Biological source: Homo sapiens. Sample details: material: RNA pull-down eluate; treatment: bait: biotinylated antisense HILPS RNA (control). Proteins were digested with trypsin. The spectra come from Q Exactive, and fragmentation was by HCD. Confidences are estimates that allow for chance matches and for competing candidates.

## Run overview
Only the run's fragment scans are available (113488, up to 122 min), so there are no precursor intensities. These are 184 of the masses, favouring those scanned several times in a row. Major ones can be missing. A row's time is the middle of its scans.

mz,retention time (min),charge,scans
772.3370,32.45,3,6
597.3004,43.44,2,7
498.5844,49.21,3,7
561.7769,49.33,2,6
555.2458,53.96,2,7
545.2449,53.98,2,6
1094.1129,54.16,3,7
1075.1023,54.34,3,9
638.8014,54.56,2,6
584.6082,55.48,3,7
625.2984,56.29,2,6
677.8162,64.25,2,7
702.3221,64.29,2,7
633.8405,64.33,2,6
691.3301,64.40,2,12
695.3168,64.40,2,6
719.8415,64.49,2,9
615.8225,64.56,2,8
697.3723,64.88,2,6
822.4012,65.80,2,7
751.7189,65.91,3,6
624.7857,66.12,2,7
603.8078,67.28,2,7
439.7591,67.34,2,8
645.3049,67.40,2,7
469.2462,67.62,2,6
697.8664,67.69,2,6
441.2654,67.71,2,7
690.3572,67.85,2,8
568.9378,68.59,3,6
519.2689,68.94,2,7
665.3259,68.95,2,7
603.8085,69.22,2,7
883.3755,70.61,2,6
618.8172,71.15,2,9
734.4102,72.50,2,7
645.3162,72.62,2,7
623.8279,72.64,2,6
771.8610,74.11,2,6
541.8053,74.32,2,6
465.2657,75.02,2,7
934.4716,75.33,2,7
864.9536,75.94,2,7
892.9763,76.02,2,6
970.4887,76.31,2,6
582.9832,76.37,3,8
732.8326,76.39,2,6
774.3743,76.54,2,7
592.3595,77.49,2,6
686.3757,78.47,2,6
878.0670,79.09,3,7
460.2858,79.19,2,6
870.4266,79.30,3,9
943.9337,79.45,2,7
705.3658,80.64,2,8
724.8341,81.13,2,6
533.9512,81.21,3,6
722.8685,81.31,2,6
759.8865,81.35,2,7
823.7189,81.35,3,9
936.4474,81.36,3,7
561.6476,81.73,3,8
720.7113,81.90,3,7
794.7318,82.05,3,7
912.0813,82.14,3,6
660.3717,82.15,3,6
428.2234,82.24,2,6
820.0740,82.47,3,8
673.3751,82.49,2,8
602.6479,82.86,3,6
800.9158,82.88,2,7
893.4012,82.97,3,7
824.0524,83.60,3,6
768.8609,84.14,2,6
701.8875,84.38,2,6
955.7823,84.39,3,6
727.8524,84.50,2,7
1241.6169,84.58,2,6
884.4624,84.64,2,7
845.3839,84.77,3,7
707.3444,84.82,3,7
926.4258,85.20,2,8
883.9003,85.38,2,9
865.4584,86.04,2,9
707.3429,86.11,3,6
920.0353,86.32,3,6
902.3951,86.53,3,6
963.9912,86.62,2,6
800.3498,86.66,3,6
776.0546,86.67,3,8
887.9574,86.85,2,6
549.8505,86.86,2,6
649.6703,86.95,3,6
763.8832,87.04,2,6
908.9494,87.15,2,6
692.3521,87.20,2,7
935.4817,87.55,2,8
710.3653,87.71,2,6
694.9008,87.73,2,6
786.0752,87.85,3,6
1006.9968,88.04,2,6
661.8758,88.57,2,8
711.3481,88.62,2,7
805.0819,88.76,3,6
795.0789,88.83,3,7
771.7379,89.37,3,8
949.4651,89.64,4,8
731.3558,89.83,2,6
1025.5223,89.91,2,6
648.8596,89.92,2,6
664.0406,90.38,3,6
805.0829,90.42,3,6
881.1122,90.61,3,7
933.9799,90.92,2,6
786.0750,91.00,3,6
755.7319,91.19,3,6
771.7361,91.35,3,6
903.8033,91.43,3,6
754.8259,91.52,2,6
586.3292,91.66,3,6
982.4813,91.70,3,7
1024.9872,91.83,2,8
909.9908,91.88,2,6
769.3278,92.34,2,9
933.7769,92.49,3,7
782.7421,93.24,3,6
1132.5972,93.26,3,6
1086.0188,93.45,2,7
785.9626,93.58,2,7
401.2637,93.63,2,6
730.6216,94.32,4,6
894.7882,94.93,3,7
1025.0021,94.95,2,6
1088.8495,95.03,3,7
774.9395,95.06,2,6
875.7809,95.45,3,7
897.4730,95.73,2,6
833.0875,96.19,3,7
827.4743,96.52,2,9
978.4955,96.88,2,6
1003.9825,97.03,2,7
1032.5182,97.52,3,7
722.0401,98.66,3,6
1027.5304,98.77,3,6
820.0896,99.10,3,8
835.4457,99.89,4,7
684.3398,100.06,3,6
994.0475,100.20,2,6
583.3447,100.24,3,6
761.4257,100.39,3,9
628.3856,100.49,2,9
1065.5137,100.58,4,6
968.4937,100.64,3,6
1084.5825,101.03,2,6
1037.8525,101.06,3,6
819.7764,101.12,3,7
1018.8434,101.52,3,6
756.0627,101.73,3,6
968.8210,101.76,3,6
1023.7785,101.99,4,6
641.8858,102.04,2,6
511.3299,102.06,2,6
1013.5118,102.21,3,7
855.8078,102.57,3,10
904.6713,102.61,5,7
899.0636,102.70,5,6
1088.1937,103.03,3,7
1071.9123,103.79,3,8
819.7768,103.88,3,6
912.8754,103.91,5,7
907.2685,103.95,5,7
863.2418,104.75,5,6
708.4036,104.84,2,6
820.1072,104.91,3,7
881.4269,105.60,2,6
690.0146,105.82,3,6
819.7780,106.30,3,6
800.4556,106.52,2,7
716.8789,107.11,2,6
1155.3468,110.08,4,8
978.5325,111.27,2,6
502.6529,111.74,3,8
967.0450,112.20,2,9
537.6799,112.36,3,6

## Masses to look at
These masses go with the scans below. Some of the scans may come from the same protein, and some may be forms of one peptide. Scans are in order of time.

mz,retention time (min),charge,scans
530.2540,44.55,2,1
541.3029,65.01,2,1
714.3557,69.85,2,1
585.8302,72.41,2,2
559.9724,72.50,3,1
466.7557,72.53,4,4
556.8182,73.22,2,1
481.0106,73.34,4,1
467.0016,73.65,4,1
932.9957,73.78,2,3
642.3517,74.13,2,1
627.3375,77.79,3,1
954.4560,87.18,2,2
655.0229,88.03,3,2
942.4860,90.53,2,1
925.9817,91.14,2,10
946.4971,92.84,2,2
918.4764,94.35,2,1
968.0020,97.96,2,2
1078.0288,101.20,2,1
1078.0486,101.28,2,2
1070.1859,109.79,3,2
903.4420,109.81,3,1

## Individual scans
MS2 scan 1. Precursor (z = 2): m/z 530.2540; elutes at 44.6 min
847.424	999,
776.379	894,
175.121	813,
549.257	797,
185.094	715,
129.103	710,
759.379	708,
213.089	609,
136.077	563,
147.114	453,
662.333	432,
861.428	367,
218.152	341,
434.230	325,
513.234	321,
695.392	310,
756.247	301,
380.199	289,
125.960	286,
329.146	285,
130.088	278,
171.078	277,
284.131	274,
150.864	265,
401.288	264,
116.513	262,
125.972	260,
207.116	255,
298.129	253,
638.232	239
Interpretation: DPANLDSEAK
ID confidence: high
Matched peaks:
ion	m/z
y1 +K	147.114
y2 +A	218.152
y4 +SE	434.230
y5 +D	549.257
y6 +L	662.333
y7 +N	776.379
y8 +A	847.424
b2 +DP	213.089
b3 +A	284.131
y1-H2O	129.103
y1-NH3	130.088
a2	185.094

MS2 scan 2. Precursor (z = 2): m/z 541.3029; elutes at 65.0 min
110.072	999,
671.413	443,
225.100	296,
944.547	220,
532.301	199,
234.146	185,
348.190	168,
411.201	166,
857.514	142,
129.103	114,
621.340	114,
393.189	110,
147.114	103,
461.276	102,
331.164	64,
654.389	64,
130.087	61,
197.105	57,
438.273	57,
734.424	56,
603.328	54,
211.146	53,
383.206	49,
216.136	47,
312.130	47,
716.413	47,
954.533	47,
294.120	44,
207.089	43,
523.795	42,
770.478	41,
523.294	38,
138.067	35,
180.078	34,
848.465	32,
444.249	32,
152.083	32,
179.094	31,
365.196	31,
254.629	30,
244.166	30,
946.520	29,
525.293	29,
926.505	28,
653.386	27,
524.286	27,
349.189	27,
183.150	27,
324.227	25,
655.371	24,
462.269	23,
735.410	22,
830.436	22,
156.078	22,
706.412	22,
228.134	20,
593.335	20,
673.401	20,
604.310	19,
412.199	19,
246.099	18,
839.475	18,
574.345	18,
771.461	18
Interpretation: HSSVPLLNSK
ID confidence: high
Matched peaks:
ion	m/z
y1 +K	147.114
y2 +S	234.146
y3 +N	348.190
y4 +L	461.276
y6 +PL	671.413
y7 +V	770.478
y8 +S	857.514
y9 +S	944.547
b2 +HS	225.100
b3 +S	312.130
b4 +V	411.201
b5++ +P	254.629
b6 +L	621.340
b7 +L	734.424
b8 +N	848.465
y1-H2O	129.103
y1-NH3	130.087
y2-H2O	216.136
y3-NH3	331.164
y4-NH3	444.249
y6-NH3	654.389
b2-H2O	207.089
b3-H2O	294.120
b4-H2O	393.189
b6-H2O	603.328
b7-H2O	716.413
a2	197.105
a4	383.206
precursor-H2O++	532.301
internal PL-CO	183.150
internal PL	211.146
internal LN	228.134
internal PLL	324.227
internal PLLN	438.273
immonium H	110.072

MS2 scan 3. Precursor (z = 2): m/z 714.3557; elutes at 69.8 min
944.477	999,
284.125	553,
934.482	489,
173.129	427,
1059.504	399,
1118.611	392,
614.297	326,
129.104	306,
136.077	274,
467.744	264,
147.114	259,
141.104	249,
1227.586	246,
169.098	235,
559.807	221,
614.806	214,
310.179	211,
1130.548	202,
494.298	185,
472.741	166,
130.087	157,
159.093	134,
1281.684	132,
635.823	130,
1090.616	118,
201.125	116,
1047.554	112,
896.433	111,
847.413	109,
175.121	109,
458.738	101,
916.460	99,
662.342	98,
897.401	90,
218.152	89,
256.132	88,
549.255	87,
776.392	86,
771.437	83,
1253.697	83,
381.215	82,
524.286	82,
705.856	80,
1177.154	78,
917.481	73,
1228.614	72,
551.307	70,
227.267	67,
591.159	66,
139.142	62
Compared with scan 1, the neutral mass is about 368.20 Da heavier. Recurring here: that scan's y1, y2, y5, y6, y7 and y8.
Interpretation: SIPADPANLDSEAK
ID confidence: high
Matched peaks:
ion	m/z
y1 +K	147.114
y2 +A	218.152
y5 +DSE	549.255
y6 +L	662.342
y7 +N	776.392
y8 +A	847.413
y9 +P	944.477
y9++	472.741
y10 +D	1059.504
y11 +A	1130.548
y12 +P	1227.586
y12++	614.297
b2 +SI	201.125
y1-H2O	129.104
y1-NH3	130.087
a2	173.129
precursor-NH3++	705.856
internal PAD	284.125

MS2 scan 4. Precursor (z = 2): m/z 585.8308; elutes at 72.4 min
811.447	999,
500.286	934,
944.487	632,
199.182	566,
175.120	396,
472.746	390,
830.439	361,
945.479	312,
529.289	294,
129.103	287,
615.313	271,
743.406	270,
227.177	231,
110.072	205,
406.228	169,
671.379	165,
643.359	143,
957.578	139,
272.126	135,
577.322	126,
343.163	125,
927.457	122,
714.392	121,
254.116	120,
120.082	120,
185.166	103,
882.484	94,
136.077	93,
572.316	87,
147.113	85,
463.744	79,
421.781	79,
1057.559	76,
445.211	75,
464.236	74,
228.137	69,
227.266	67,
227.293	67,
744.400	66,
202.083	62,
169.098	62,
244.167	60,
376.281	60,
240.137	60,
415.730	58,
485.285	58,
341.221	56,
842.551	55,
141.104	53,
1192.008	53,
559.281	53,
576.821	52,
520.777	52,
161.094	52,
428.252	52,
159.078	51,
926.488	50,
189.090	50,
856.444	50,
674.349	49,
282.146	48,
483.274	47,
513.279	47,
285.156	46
Interpretation: LLNSKDPIDR
ID confidence: high
Matched peaks:
ion	m/z
y1 +R	175.120
y4 +PID	500.286
y5 +D	615.313
y6 +K	743.406
y7 +S	830.439
y7++	415.730
y8 +N	944.487
y8++	472.746
y9 +L	1057.559
y9++	529.289
b2 +LL	227.177
b3 +N	341.221
b4 +S	428.252
b6 +KD	671.379
y8-NH3	927.457
y8-H2O++	463.744
y8-NH3++	464.236
y9-NH3++	520.777
a2	199.182
precursor-H2O++	576.821
precursor-NH3++	577.322
internal NS	202.083
internal LN	228.137

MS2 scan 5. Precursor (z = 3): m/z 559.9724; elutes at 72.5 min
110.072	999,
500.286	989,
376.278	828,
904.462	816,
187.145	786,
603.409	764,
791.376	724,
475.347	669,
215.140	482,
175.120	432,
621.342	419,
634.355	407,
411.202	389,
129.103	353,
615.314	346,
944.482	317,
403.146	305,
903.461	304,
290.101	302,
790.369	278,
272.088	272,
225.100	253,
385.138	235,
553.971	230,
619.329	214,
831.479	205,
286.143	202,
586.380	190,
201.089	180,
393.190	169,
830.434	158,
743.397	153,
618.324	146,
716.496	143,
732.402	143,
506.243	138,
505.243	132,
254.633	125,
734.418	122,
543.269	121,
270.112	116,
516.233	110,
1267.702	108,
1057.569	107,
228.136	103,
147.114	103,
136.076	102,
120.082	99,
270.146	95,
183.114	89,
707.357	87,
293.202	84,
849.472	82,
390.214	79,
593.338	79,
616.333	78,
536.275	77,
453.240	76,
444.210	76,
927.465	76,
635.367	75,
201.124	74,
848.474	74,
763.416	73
Compared with scan 4, the neutral mass is about 507.25 Da heavier. Recurring here: that scan's y1, y4, y5, y6, y7, y8 and y9. Shifted by that mass: scan 4's b2 to 734.418 (b7 here), b3 to 848.474 (b8 here).
Interpretation: HSSVPLLNSKDPIDR
ID confidence: high
Matched peaks:
ion	m/z
y1 +R	175.120
y4 +PID	500.286
y5 +D	615.314
y6 +K	743.397
y7 +S	830.434
y8 +N	944.482
y9 +L	1057.569
y11 +PL	1267.702
y11++	634.355
b2 +HS	225.100
b4 +SV	411.202
b5++ +P	254.633
b6 +L	621.342
b7 +L	734.418
b8 +N	848.474
y8-NH3	927.465
b4-H2O	393.190
precursor-H2O+++	553.971
immonium H	110.072

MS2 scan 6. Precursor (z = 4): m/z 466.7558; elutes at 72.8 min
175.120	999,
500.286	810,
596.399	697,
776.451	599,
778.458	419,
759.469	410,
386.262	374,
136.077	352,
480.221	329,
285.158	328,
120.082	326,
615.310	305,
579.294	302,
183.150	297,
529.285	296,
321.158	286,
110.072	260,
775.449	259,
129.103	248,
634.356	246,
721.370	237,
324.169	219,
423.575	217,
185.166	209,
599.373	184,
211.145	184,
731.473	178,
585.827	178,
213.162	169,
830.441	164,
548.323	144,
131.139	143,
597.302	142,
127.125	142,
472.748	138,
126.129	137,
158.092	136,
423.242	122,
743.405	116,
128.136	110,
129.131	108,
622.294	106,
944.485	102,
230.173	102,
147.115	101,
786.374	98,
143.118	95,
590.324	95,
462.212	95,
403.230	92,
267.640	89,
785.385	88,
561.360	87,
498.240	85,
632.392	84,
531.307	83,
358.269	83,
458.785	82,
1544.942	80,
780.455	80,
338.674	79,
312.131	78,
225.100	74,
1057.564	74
Compared with scan 5, this peptide measures about 186.10 Da heavier. Shared peaks include that scan's y1, y4, y5, y6, y7, y8, y9 and y11++. Moved by the same mass: that scan's b4 to 597.302 (b6 here).
Interpretation: SVHSSVPLLNSKDPIDR
ID confidence: high
Matched peaks:
ion	m/z
y1 +R	175.120
y3 +ID	403.230
y4 +P	500.286
y5 +D	615.310
y6 +K	743.405
y7 +S	830.441
y8 +N	944.485
y8++	472.748
y9 +L	1057.564
y9++	529.285
y10++ +L	585.827
y11++ +P	634.356
y11+++	423.242
b3 +SVH	324.169
b5 +SS	498.240
b6 +V	597.302
y1-NH3	158.092
b5-H2O	480.221
b6-H2O	579.294
b7-H2O++	338.674
internal HSS	312.131
immonium H	110.072

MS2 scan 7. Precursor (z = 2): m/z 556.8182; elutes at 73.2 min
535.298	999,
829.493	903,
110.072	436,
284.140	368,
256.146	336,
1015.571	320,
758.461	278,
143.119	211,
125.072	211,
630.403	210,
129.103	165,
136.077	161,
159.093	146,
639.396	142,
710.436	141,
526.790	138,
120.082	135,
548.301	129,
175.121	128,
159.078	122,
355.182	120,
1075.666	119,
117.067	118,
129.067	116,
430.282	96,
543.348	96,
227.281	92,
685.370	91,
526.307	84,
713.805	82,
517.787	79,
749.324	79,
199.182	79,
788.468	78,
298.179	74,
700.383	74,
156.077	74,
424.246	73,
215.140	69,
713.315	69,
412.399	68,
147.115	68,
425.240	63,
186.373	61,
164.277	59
Interpretation: PWAQTVVVGR
ID confidence: high
Matched peaks:
ion	m/z
y1 +R	175.121
y4 +VVG	430.282
y6 +TV	630.403
y7 +Q	758.461
y8 +A	829.493
y9 +W	1015.571
b2 +PW	284.140
b3 +A	355.182
a2	256.146
precursor-NH3++	548.301
immonium W	159.093

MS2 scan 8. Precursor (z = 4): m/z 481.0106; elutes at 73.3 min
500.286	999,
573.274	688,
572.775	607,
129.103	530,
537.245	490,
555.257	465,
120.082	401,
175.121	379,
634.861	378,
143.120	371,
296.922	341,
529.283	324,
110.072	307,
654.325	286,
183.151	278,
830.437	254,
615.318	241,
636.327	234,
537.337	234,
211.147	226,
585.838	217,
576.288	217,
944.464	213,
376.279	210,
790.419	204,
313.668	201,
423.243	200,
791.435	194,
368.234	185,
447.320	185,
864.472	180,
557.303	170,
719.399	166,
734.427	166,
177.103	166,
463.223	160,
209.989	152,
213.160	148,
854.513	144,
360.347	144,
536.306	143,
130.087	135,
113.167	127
Interpretation: [Carbamidomethyl]-SVHSSVPLLNSKDPIDR
ID confidence: low
Also possible: SVH[Carbamidomethyl]SSVPLLNSKDPIDR (very low)
These differ only in where the modification sits.
Matched peaks (best match):
ion	m/z
y1 +R	175.121
y4 +PID	500.286
y5 +D	615.318
y7 +SK	830.437
y8 +N	944.464
y9++ +L	529.283
y10++ +L	585.838
y11+++ +P	423.243
b5	555.257
b6 +V	654.325
b8 +PL	864.472
b5-H2O	537.245
b6-H2O	636.327
immonium H	110.072

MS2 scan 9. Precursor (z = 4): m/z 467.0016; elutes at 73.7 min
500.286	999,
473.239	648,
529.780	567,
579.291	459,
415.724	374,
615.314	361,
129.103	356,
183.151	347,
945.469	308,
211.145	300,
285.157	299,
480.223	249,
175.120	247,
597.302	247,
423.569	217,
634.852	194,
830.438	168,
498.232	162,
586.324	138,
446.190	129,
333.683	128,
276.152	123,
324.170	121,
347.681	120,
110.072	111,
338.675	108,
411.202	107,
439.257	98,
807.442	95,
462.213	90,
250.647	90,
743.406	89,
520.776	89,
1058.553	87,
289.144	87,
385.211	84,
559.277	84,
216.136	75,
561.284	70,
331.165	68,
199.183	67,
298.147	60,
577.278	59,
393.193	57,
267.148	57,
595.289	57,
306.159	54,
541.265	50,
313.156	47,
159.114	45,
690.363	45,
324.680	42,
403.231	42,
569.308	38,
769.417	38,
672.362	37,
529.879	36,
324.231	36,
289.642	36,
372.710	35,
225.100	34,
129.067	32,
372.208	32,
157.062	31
Compared with scan 6, the neutral mass is about 0.98 Da heavier. Recurring here: scan 6's b5, b6, y1, y3, y4, y5, y6 and y7. Shifted by that mass, divided by the ion's charge: that scan's y8 to 945.469, y8++ to 473.239, y9 to 1058.553, y9++ to 529.780, y10++ to 586.324.
Interpretation: SVHSSVPLLN[Deamidated]SKDPIDR
ID confidence: high
Matched peaks:
ion	m/z
y1 +R	175.120
y3 +ID	403.231
y4 +P	500.286
y4++	250.647
y5 +D	615.314
y6 +K	743.406
y6++	372.208
y7 +S	830.438
y7++	415.724
y8 +N[Deamidated]	945.469
y8++	473.239
y9 +L	1058.553
y9++	529.780
y10++ +L	586.324
y11++ +P	634.852
y11+++	423.569
b3 +SVH	324.170
b4 +S	411.202
b5 +S	498.232
b6 +V	597.302
b7++ +P	347.681
b8 +L	807.442
y9-H2O++	520.776
b3-H2O	306.159
b4-H2O	393.193
b5-H2O	480.223
b6-H2O	579.291
b7-H2O++	338.675
a2	159.114
a6	569.308
internal PL-CO	183.151
internal PL	211.145
internal SK	216.136
internal HS	225.100
internal PLL	324.231
internal N[Deamidated]SK	331.165
internal PLLN[Deamidated]	439.257
internal N[Deamidated]SKD	446.190
immonium H	110.072

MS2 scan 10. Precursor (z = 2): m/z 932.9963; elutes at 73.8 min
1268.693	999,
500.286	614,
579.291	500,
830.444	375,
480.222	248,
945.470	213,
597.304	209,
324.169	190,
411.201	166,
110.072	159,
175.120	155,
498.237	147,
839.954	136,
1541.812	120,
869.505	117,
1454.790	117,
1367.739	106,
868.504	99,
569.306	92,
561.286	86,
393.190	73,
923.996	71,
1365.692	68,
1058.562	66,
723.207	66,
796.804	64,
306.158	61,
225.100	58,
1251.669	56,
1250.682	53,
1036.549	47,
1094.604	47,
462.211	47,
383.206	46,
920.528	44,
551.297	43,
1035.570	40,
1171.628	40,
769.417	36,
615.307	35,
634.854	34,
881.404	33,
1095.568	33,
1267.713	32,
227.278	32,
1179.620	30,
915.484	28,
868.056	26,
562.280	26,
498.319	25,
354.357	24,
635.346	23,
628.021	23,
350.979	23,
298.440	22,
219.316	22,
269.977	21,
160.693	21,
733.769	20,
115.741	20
The same neutral mass as scan 9, at another charge and at about the same time. Recurring here: that scan's b6, y1, y4, y5, y7, y8, y9 and y11++.
Interpretation: SVHSSVPLLN[Deamidated]SKDPIDR
ID confidence: high
Matched peaks:
ion	m/z
y1 +R	175.120
y4 +PID	500.286
y5 +D	615.307
y7 +SK	830.444
y8 +N[Deamidated]	945.470
y9 +L	1058.562
y10 +L	1171.628
y11 +P	1268.693
y11++	634.854
y13 +SV	1454.790
y14 +S	1541.812
y15++ +H	839.954
b3 +SVH	324.169
b4 +S	411.201
b5 +S	498.237
b6 +V	597.304
b9 +PLL	920.528
b10 +N[Deamidated]	1035.570
b12 +SK	1250.682
b13 +D	1365.692
y11-NH3	1251.669
b3-H2O	306.158
b4-H2O	393.190
b5-H2O	480.222
b6-H2O	579.291
a4	383.206
a6	569.306
precursor-H2O++	923.996
internal HS	225.100
immonium H	110.072

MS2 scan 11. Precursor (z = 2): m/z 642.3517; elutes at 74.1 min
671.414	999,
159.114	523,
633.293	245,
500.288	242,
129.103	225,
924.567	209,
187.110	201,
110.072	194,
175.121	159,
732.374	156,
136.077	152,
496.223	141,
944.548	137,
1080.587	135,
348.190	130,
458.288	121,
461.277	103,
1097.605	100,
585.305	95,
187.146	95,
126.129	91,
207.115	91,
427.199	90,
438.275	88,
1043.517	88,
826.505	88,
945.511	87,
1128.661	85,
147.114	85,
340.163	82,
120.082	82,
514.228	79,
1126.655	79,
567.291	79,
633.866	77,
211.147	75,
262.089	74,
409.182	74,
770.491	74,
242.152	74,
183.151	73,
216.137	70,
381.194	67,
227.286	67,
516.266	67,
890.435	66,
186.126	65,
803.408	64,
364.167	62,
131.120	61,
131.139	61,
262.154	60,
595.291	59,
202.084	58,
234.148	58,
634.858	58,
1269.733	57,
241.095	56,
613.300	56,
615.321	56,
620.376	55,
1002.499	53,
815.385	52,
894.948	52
Relative to scan 2, the neutral mass is about 202.10 Da heavier. The peaks in common include that scan's y1, y2, y3, y4, y6, y7 and y9. Moved by the same mass: scan 2's b2 to 427.199 (b4 here), b3 to 514.228 (b5 here), b4 to 613.300 (b6 here).
Interpretation: SVH[Oxidation]SSVPLLNSK
ID confidence: fairly high
Matched peaks:
ion	m/z
y1 +K	147.114
y2 +S	234.148
y3 +N	348.190
y4 +L	461.277
y6 +PL	671.414
y7 +V	770.491
y9 +SS	944.548
y10 +H[Oxidation]	1097.605
b2 +SV	187.110
b3 +H[Oxidation]	340.163
b4 +S	427.199
b5 +S	514.228
b6 +V	613.300
y1-H2O	129.103
y2-H2O	216.137
y10-NH3	1080.587
b4-H2O	409.182
b5-H2O	496.223
b6-H2O	595.291
a2	159.114
a6	585.305
internal PL-CO	183.151
internal NS	202.084
internal PL	211.147
internal H[Oxidation]S	241.095
internal PLLN	438.275
immonium H	110.072

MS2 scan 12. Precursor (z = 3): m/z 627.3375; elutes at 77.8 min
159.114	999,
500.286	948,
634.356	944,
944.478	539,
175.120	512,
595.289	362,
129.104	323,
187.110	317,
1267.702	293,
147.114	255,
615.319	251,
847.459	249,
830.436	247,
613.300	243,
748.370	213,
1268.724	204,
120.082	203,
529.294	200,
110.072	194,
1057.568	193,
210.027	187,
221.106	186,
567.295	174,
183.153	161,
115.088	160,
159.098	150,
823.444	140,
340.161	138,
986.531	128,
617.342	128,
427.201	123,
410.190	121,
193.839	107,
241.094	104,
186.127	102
Compared with scan 6, this peptide measures about 16.00 Da heavier. Shared peaks include scan 6's y1, y4, y5, y7, y8, y9, y9++ and y11++. Shifted by that mass: scan 6's b3 to 340.161, b6 to 613.300.
Interpretation: SVH[Oxidation]SSVPLLNSKDPIDR
ID confidence: fairly high
Matched peaks:
ion	m/z
y1 +R	175.120
y4 +PID	500.286
y5 +D	615.319
y7 +SK	830.436
y8 +N	944.478
y9 +L	1057.568
y9++	529.294
y11 +PL	1267.702
y11++	634.356
y15++	847.459
b2 +SV	187.110
b3 +H[Oxidation]	340.161
b4 +S	427.201
b6 +SV	613.300
b8 +PL	823.444
b6-H2O	595.289
a2	159.114
internal H[Oxidation]S	241.094
immonium H	110.072

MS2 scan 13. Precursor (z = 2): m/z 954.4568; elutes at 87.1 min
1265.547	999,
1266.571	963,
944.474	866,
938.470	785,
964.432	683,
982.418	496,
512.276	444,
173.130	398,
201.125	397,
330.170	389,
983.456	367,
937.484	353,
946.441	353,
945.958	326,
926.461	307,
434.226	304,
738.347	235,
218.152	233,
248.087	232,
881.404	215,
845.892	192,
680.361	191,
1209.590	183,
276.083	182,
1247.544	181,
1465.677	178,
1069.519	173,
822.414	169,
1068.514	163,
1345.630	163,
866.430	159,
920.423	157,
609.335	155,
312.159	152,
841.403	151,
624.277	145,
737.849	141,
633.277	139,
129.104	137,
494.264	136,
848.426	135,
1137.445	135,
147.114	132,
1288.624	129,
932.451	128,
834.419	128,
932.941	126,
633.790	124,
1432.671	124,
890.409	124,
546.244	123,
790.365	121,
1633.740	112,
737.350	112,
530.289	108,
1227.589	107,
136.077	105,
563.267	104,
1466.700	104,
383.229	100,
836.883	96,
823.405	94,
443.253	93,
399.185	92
Against scan 3, this peptide measures about 480.20 Da heavier. Recurring here: scan 3's y1, y2 and y9.
Interpretation: TVELSIPADPANLDSEAK and a potassium ion in place of a proton (+37.956 Da), position not fixed by the fragments
ID confidence: fairly high
Matched peaks:
ion	m/z
y1 +K	147.114
y2 +A	218.152
y4 +SE	434.226
y9	944.474
y12 +PAD[Cation:K]	1265.547
y12++	633.277
y14 +SI	1465.677
b2 +TV	201.125
b3 +E	330.170
b4 +L	443.253
b5 +S	530.289
b9	964.432
y1-H2O	129.104
y9-H2O	926.461
y12-H2O	1247.544
y12-H2O++	624.277
y16-NH3++	845.892
b3-H2O	312.159
b5-H2O	512.276
b9-H2O	946.441
a2	173.130
precursor-NH3++	945.958

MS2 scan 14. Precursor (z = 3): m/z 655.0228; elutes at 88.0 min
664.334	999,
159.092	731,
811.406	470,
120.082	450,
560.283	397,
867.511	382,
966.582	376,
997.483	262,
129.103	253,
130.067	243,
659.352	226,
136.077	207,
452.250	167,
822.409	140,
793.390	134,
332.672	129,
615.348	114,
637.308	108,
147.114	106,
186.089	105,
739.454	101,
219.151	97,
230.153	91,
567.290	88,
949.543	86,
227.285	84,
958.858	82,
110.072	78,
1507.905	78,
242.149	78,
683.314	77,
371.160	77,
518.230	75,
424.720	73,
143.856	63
Interpretation: KIIQQAGQVWFPDSAFK
ID confidence: fairly high
Matched peaks:
ion	m/z
y1 +K	147.114
y4 +SAF	452.250
y6 +PD	664.334
y6++	332.672
y7 +F	811.406
y8 +W	997.483
b7	739.454
b8 +Q	867.511
b9 +V	966.582
y1-H2O	129.103
y7-H2O	793.390
b9-NH3	949.543
internal GQ	186.089
internal PDSA	371.160
internal PDSAF	518.230
immonium F	120.082
immonium W	159.092

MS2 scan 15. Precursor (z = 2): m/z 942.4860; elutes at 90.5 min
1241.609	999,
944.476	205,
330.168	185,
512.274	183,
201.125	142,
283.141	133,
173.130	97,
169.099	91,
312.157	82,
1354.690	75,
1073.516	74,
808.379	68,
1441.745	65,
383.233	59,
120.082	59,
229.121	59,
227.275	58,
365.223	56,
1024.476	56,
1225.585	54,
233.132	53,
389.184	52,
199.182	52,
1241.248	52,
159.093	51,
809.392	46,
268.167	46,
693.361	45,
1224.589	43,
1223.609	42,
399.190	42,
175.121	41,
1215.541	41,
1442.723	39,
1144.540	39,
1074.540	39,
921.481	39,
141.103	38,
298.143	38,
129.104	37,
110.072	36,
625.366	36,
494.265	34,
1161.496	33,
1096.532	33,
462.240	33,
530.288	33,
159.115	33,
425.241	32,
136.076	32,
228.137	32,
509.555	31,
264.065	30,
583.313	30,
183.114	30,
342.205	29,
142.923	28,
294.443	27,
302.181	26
Interpretation: no peptide assigned

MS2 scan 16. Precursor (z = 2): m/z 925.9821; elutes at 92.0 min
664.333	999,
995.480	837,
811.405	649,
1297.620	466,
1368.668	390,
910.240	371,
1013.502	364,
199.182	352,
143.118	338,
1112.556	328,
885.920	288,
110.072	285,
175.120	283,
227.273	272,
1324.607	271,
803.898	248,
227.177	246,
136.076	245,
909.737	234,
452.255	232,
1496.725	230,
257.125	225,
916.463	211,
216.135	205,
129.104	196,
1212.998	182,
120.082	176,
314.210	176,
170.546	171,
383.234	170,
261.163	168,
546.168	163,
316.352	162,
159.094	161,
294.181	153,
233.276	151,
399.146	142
Relative to scan 14, the neutral mass is about 112.10 Da lighter. The peaks in common include that scan's y4, y6 and y7.
Interpretation: IIQQAGQVW[Oxidation]FPDSAFK
ID confidence: medium
Matched peaks:
ion	m/z
y2 +FK	294.181
y4 +SA	452.255
y6 +PD	664.333
y7 +F	811.405
y9 +VW[Oxidation]	1112.556
y11 +GQ	1297.620
y12 +A	1368.668
y13 +Q	1496.725
b2 +II	227.177
y1-H2O	129.104
y8-H2O	995.480
y14-H2O++	803.898
a2	199.182
internal QQ	257.125
immonium F	120.082
immonium W	159.094

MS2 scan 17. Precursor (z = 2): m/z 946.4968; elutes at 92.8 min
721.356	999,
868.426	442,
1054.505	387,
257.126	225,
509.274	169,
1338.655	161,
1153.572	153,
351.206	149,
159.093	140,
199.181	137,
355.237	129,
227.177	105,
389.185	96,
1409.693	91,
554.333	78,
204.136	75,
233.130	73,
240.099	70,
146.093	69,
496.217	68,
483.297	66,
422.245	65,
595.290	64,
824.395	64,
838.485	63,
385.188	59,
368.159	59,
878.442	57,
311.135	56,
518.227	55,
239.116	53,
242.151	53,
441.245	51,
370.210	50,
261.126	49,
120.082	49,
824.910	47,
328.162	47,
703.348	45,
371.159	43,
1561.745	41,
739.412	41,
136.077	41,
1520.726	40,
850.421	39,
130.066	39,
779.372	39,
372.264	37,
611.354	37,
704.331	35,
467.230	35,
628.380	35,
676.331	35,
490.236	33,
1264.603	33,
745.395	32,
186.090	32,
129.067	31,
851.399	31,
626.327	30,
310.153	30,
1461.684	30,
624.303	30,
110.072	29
Interpretation: unknown

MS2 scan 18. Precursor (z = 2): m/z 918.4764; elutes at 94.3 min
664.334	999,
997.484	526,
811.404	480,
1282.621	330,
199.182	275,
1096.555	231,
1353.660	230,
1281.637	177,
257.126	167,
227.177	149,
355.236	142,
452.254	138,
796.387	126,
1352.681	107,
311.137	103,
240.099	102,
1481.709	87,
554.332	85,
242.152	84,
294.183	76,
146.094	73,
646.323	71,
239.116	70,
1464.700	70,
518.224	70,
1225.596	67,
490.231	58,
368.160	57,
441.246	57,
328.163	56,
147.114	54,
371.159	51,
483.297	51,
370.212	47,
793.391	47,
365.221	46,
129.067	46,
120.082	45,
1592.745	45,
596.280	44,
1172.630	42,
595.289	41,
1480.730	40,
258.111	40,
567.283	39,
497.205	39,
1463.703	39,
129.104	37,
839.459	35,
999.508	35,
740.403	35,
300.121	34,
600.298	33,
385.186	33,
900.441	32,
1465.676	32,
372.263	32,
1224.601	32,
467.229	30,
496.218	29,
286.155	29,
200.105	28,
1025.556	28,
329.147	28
Relative to scan 14, the neutral mass is about 127.11 Da lighter. Shared peaks include that scan's y1, y4, y6, y7 and y8. Shifted by that mass: scan 14's b8 to 740.403 (b7 here), b9 to 839.459 (b8 here).
Interpretation: IIQQAGQ[Deamidated]VWFPDSAFK
ID confidence: high
Matched peaks:
ion	m/z
y1 +K	147.114
y2 +F	294.183
y3 +A	365.221
y4 +S	452.254
y5 +D	567.283
y6 +P	664.334
y7 +F	811.404
y8 +W	997.484
y9 +V	1096.555
y10 +Q[Deamidated]	1225.596
y11 +G	1282.621
y12 +A	1353.660
y13 +Q	1481.709
b2 +II	227.177
b3 +Q	355.236
b4 +Q	483.297
b5 +A	554.332
b7 +GQ[Deamidated]	740.403
b8 +V	839.459
b9 +W	1025.556
b10 +F	1172.630
y1-H2O	129.104
y6-H2O	646.323
y7-H2O	793.391
y13-H2O	1463.703
y13-NH3	1464.700
y14-NH3	1592.745
y14-H2O++	796.387
a2	199.182
internal AG	129.067
internal QA	200.105
internal IQ	242.152
internal QQ	257.126
internal AGQ[Deamidated]	258.111
internal VW	286.155
internal PDS	300.121
internal QQA	328.163
internal IQQ	370.212
internal PDSA	371.159
internal QQAG	385.186
internal IQQA	441.246
immonium F	120.082

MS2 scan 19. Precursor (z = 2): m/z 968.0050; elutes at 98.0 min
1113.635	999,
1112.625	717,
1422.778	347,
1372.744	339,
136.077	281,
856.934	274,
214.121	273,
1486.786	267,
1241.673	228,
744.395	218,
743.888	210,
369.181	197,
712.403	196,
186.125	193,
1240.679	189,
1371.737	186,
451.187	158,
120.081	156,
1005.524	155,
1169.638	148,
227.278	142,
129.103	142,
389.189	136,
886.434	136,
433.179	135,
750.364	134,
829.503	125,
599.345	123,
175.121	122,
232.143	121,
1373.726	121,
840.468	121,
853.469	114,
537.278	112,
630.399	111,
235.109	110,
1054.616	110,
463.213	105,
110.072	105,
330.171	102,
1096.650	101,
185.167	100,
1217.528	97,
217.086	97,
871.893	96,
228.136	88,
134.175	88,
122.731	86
Against scan 7, the neutral mass is about 822.37 Da heavier. Recurring here: scan 7's y1, y6 and y8.
Interpretation: SFSEIMQPWAQTVVVGR
ID confidence: high
Matched peaks:
ion	m/z
y1 +R	175.121
y2 +G	232.143
y6	630.399
y8 +AQ	829.503
y10 +PW	1112.625
y11 +Q	1240.679
y12 +M	1371.737
b2 +SF	235.109
b4 +SE	451.187
b4-H2O	433.179
internal SEI	330.171
immonium F	120.081
y11 13C	1241.673

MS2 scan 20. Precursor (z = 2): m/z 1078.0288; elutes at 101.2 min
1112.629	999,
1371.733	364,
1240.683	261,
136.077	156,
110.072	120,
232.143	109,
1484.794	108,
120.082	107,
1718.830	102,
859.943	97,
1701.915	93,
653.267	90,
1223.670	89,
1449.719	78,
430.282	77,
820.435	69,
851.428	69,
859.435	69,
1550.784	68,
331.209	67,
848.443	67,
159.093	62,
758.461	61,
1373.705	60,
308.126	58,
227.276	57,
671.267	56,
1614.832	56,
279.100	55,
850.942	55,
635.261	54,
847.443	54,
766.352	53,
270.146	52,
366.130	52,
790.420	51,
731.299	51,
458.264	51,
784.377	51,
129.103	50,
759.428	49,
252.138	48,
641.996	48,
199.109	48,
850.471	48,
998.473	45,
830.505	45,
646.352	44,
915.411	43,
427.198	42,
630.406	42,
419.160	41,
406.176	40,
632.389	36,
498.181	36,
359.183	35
Relative to scan 19, the neutral mass is about 220.05 Da heavier. Shared peaks include that scan's y2, y6, y10, y11 and y12.
Interpretation: YGSFSEIMQPWAQTVVVGR
ID confidence: fairly high
Matched peaks:
ion	m/z
y2 +GR	232.143
y3 +V	331.209
y4 +V	430.282
y6 +TV	630.406
y7 +Q	758.461
y10 +PWA	1112.629
y11 +Q	1240.683
y12 +M	1371.733
y13 +I	1484.794
y15++ +SE	850.942
b3 +YGS	308.126
b6 +FSE	671.267
b8 +IM	915.411
y11-NH3	1223.670
b6-H2O	653.267
b7-H2O	766.352
immonium F	120.082
immonium Y	136.077
immonium W	159.093

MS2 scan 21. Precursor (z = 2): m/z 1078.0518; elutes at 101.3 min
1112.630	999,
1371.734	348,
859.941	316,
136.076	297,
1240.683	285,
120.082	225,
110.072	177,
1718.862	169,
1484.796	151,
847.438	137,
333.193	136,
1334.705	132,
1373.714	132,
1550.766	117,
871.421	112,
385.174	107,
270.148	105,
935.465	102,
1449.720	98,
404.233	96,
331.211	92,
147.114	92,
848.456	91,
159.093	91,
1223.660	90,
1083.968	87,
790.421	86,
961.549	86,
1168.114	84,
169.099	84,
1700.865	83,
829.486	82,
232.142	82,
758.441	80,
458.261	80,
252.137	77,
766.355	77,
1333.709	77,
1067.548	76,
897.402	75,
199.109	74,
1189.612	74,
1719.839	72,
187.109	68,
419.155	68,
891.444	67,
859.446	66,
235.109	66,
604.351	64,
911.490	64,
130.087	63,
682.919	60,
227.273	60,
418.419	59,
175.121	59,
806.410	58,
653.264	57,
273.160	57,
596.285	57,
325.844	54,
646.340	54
Same precursor as scan 20 and at about the same time. Shared peaks include scan 20's y2, y3, y10, y11, y12 and y13.
Interpretation: YGSFSEIMQPWAQTVVVGR
ID confidence: fairly high
Matched peaks:
ion	m/z
y1 +R	175.121
y2 +G	232.142
y3 +V	331.211
y7	758.441
y8 +A	829.486
y10 +PW	1112.630
y11 +Q	1240.683
y12 +M	1371.734
y13 +I	1484.796
y15 +SE	1700.865
y11-NH3	1223.660
b6-H2O	653.264
b7-H2O	766.355
b8-H2O	897.402
internal SF	235.109
immonium F	120.082
immonium Y	136.076
immonium W	159.093

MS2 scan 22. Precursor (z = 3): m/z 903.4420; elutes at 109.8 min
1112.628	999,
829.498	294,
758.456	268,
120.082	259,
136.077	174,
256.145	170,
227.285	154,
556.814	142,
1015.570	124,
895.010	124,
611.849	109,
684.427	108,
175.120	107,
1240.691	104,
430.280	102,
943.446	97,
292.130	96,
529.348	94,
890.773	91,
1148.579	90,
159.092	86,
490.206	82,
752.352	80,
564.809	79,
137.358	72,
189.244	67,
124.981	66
Against scan 21, the neutral mass is about 553.22 Da heavier. The peaks in common include scan 21's y1, y7, y8, y10 and y11.
Interpretation: SGFFDYGSFSEIMQPWAQTVVVGR
ID confidence: fairly high
Matched peaks:
ion	m/z
y1 +R	175.120
y4 +VVG	430.280
y5 +V	529.348
y7 +QT	758.456
y8 +A	829.498
y9 +W	1015.570
y10 +P	1112.628
y10++	556.814
y11 +Q	1240.691
b3 +SGF	292.130
immonium F	120.082
immonium Y	136.077
immonium W	159.092

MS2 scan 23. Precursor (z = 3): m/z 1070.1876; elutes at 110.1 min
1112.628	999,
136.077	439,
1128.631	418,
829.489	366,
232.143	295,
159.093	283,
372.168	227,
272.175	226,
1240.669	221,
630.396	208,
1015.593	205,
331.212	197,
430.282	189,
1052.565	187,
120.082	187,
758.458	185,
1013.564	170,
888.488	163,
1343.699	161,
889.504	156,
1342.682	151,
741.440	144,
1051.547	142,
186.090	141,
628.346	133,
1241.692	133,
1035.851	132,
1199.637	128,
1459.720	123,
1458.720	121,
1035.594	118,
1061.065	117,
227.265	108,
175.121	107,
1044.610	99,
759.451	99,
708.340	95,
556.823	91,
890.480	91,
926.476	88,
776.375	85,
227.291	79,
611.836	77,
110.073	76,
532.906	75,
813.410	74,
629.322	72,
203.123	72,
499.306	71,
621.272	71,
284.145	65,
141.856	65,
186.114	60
Compared with scan 22, this peptide measures about 500.24 Da heavier. The peaks in common include scan 22's y1, y4, y7, y8, y9, y10, y10++ and y11.
Interpretation: GQWLSGFFDYGSFSEIM[Oxidation]QPWAQTVVVGR
ID confidence: fairly high
Matched peaks:
ion	m/z
y1 +R	175.121
y2 +G	232.143
y3 +V	331.212
y4 +V	430.282
y6 +TV	630.396
y7 +Q	758.458
y8 +A	829.489
y9 +W	1015.593
y10 +P	1112.628
y10++	556.823
y11 +Q	1240.669
b2 +GQ	186.090
b3 +W	372.168
b7	776.375
y7-NH3	741.440
y11-H2O++	611.836
immonium F	120.082
immonium Y	136.077
immonium W	159.093
Probable co-eluting peptide: MVGYVSAGTVEYLYSQDGSFYFLELNPR, 3+, precursor 1069.19. Ions: y2 272.175, y4 499.306, y5 628.346, b7 708.340, y11 1342.682

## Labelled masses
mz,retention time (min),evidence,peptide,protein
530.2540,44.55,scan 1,DPANLDSEAK,ACACA (or a close relative)
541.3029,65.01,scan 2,HSSVPLLNSK,ACACA
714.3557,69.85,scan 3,SIPADPANLDSEAK,ACACA
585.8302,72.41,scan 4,LLNSKDPIDR,ACACA
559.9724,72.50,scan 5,HSSVPLLNSKDPIDR,ACACA
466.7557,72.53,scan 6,SVHSSVPLLNSKDPIDR,ACACA
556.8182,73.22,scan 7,PWAQTVVVGR,ACACA
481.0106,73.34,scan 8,[Carbamidomethyl]-SVHSSVPLLNSKDPIDR (only a guess),"ACACA, if the peptide is right"
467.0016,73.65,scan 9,SVHSSVPLLN[Deamidated]SKDPIDR,ACACA
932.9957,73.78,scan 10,SVHSSVPLLN[Deamidated]SKDPIDR,ACACA
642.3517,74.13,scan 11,SVH[Oxidation]SSVPLLNSK,ACACA
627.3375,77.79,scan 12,SVH[Oxidation]SSVPLLNSKDPIDR,ACACA
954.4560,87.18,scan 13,TVELSIPADPANLDSEAK + a potassium ion in place of a proton (+37.956 Da) (site open),ACACA
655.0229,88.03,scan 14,KIIQQAGQVWFPDSAFK,ACACA
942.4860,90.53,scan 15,unknown,-
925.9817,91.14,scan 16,IIQQAGQVW[Oxidation]FPDSAFK (uncertain),"ACACA, if the peptide is right"
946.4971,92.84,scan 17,unknown,-
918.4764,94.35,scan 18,IIQQAGQ[Deamidated]VWFPDSAFK,ACACA
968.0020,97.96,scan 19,SFSEIMQPWAQTVVVGR,ACACA
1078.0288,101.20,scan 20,YGSFSEIMQPWAQTVVVGR,ACACA
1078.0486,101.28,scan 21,YGSFSEIMQPWAQTVVVGR,ACACA
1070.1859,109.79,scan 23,GQWLSGFFDYGSFSEIM[Oxidation]QPWAQTVVVGR,ACACA
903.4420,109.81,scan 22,SGFFDYGSFSEIMQPWAQTVVVGR,ACACA

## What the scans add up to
- Scans 1, 2, 3, 4, 5, 6, 7, 9, 10, 11, 12, 13, 14, 18, 19, 20, 21, 22 and 23: 15 peptides of Acetyl-CoA carboxylase 1 (ACACA, Q13085). These scans cover residues 1905-1921, 1948-1975 and 1992-2025 of its 2346 residues. 1 of the peptides could also come from a close relative. Scans 8 and 16 may belong here too.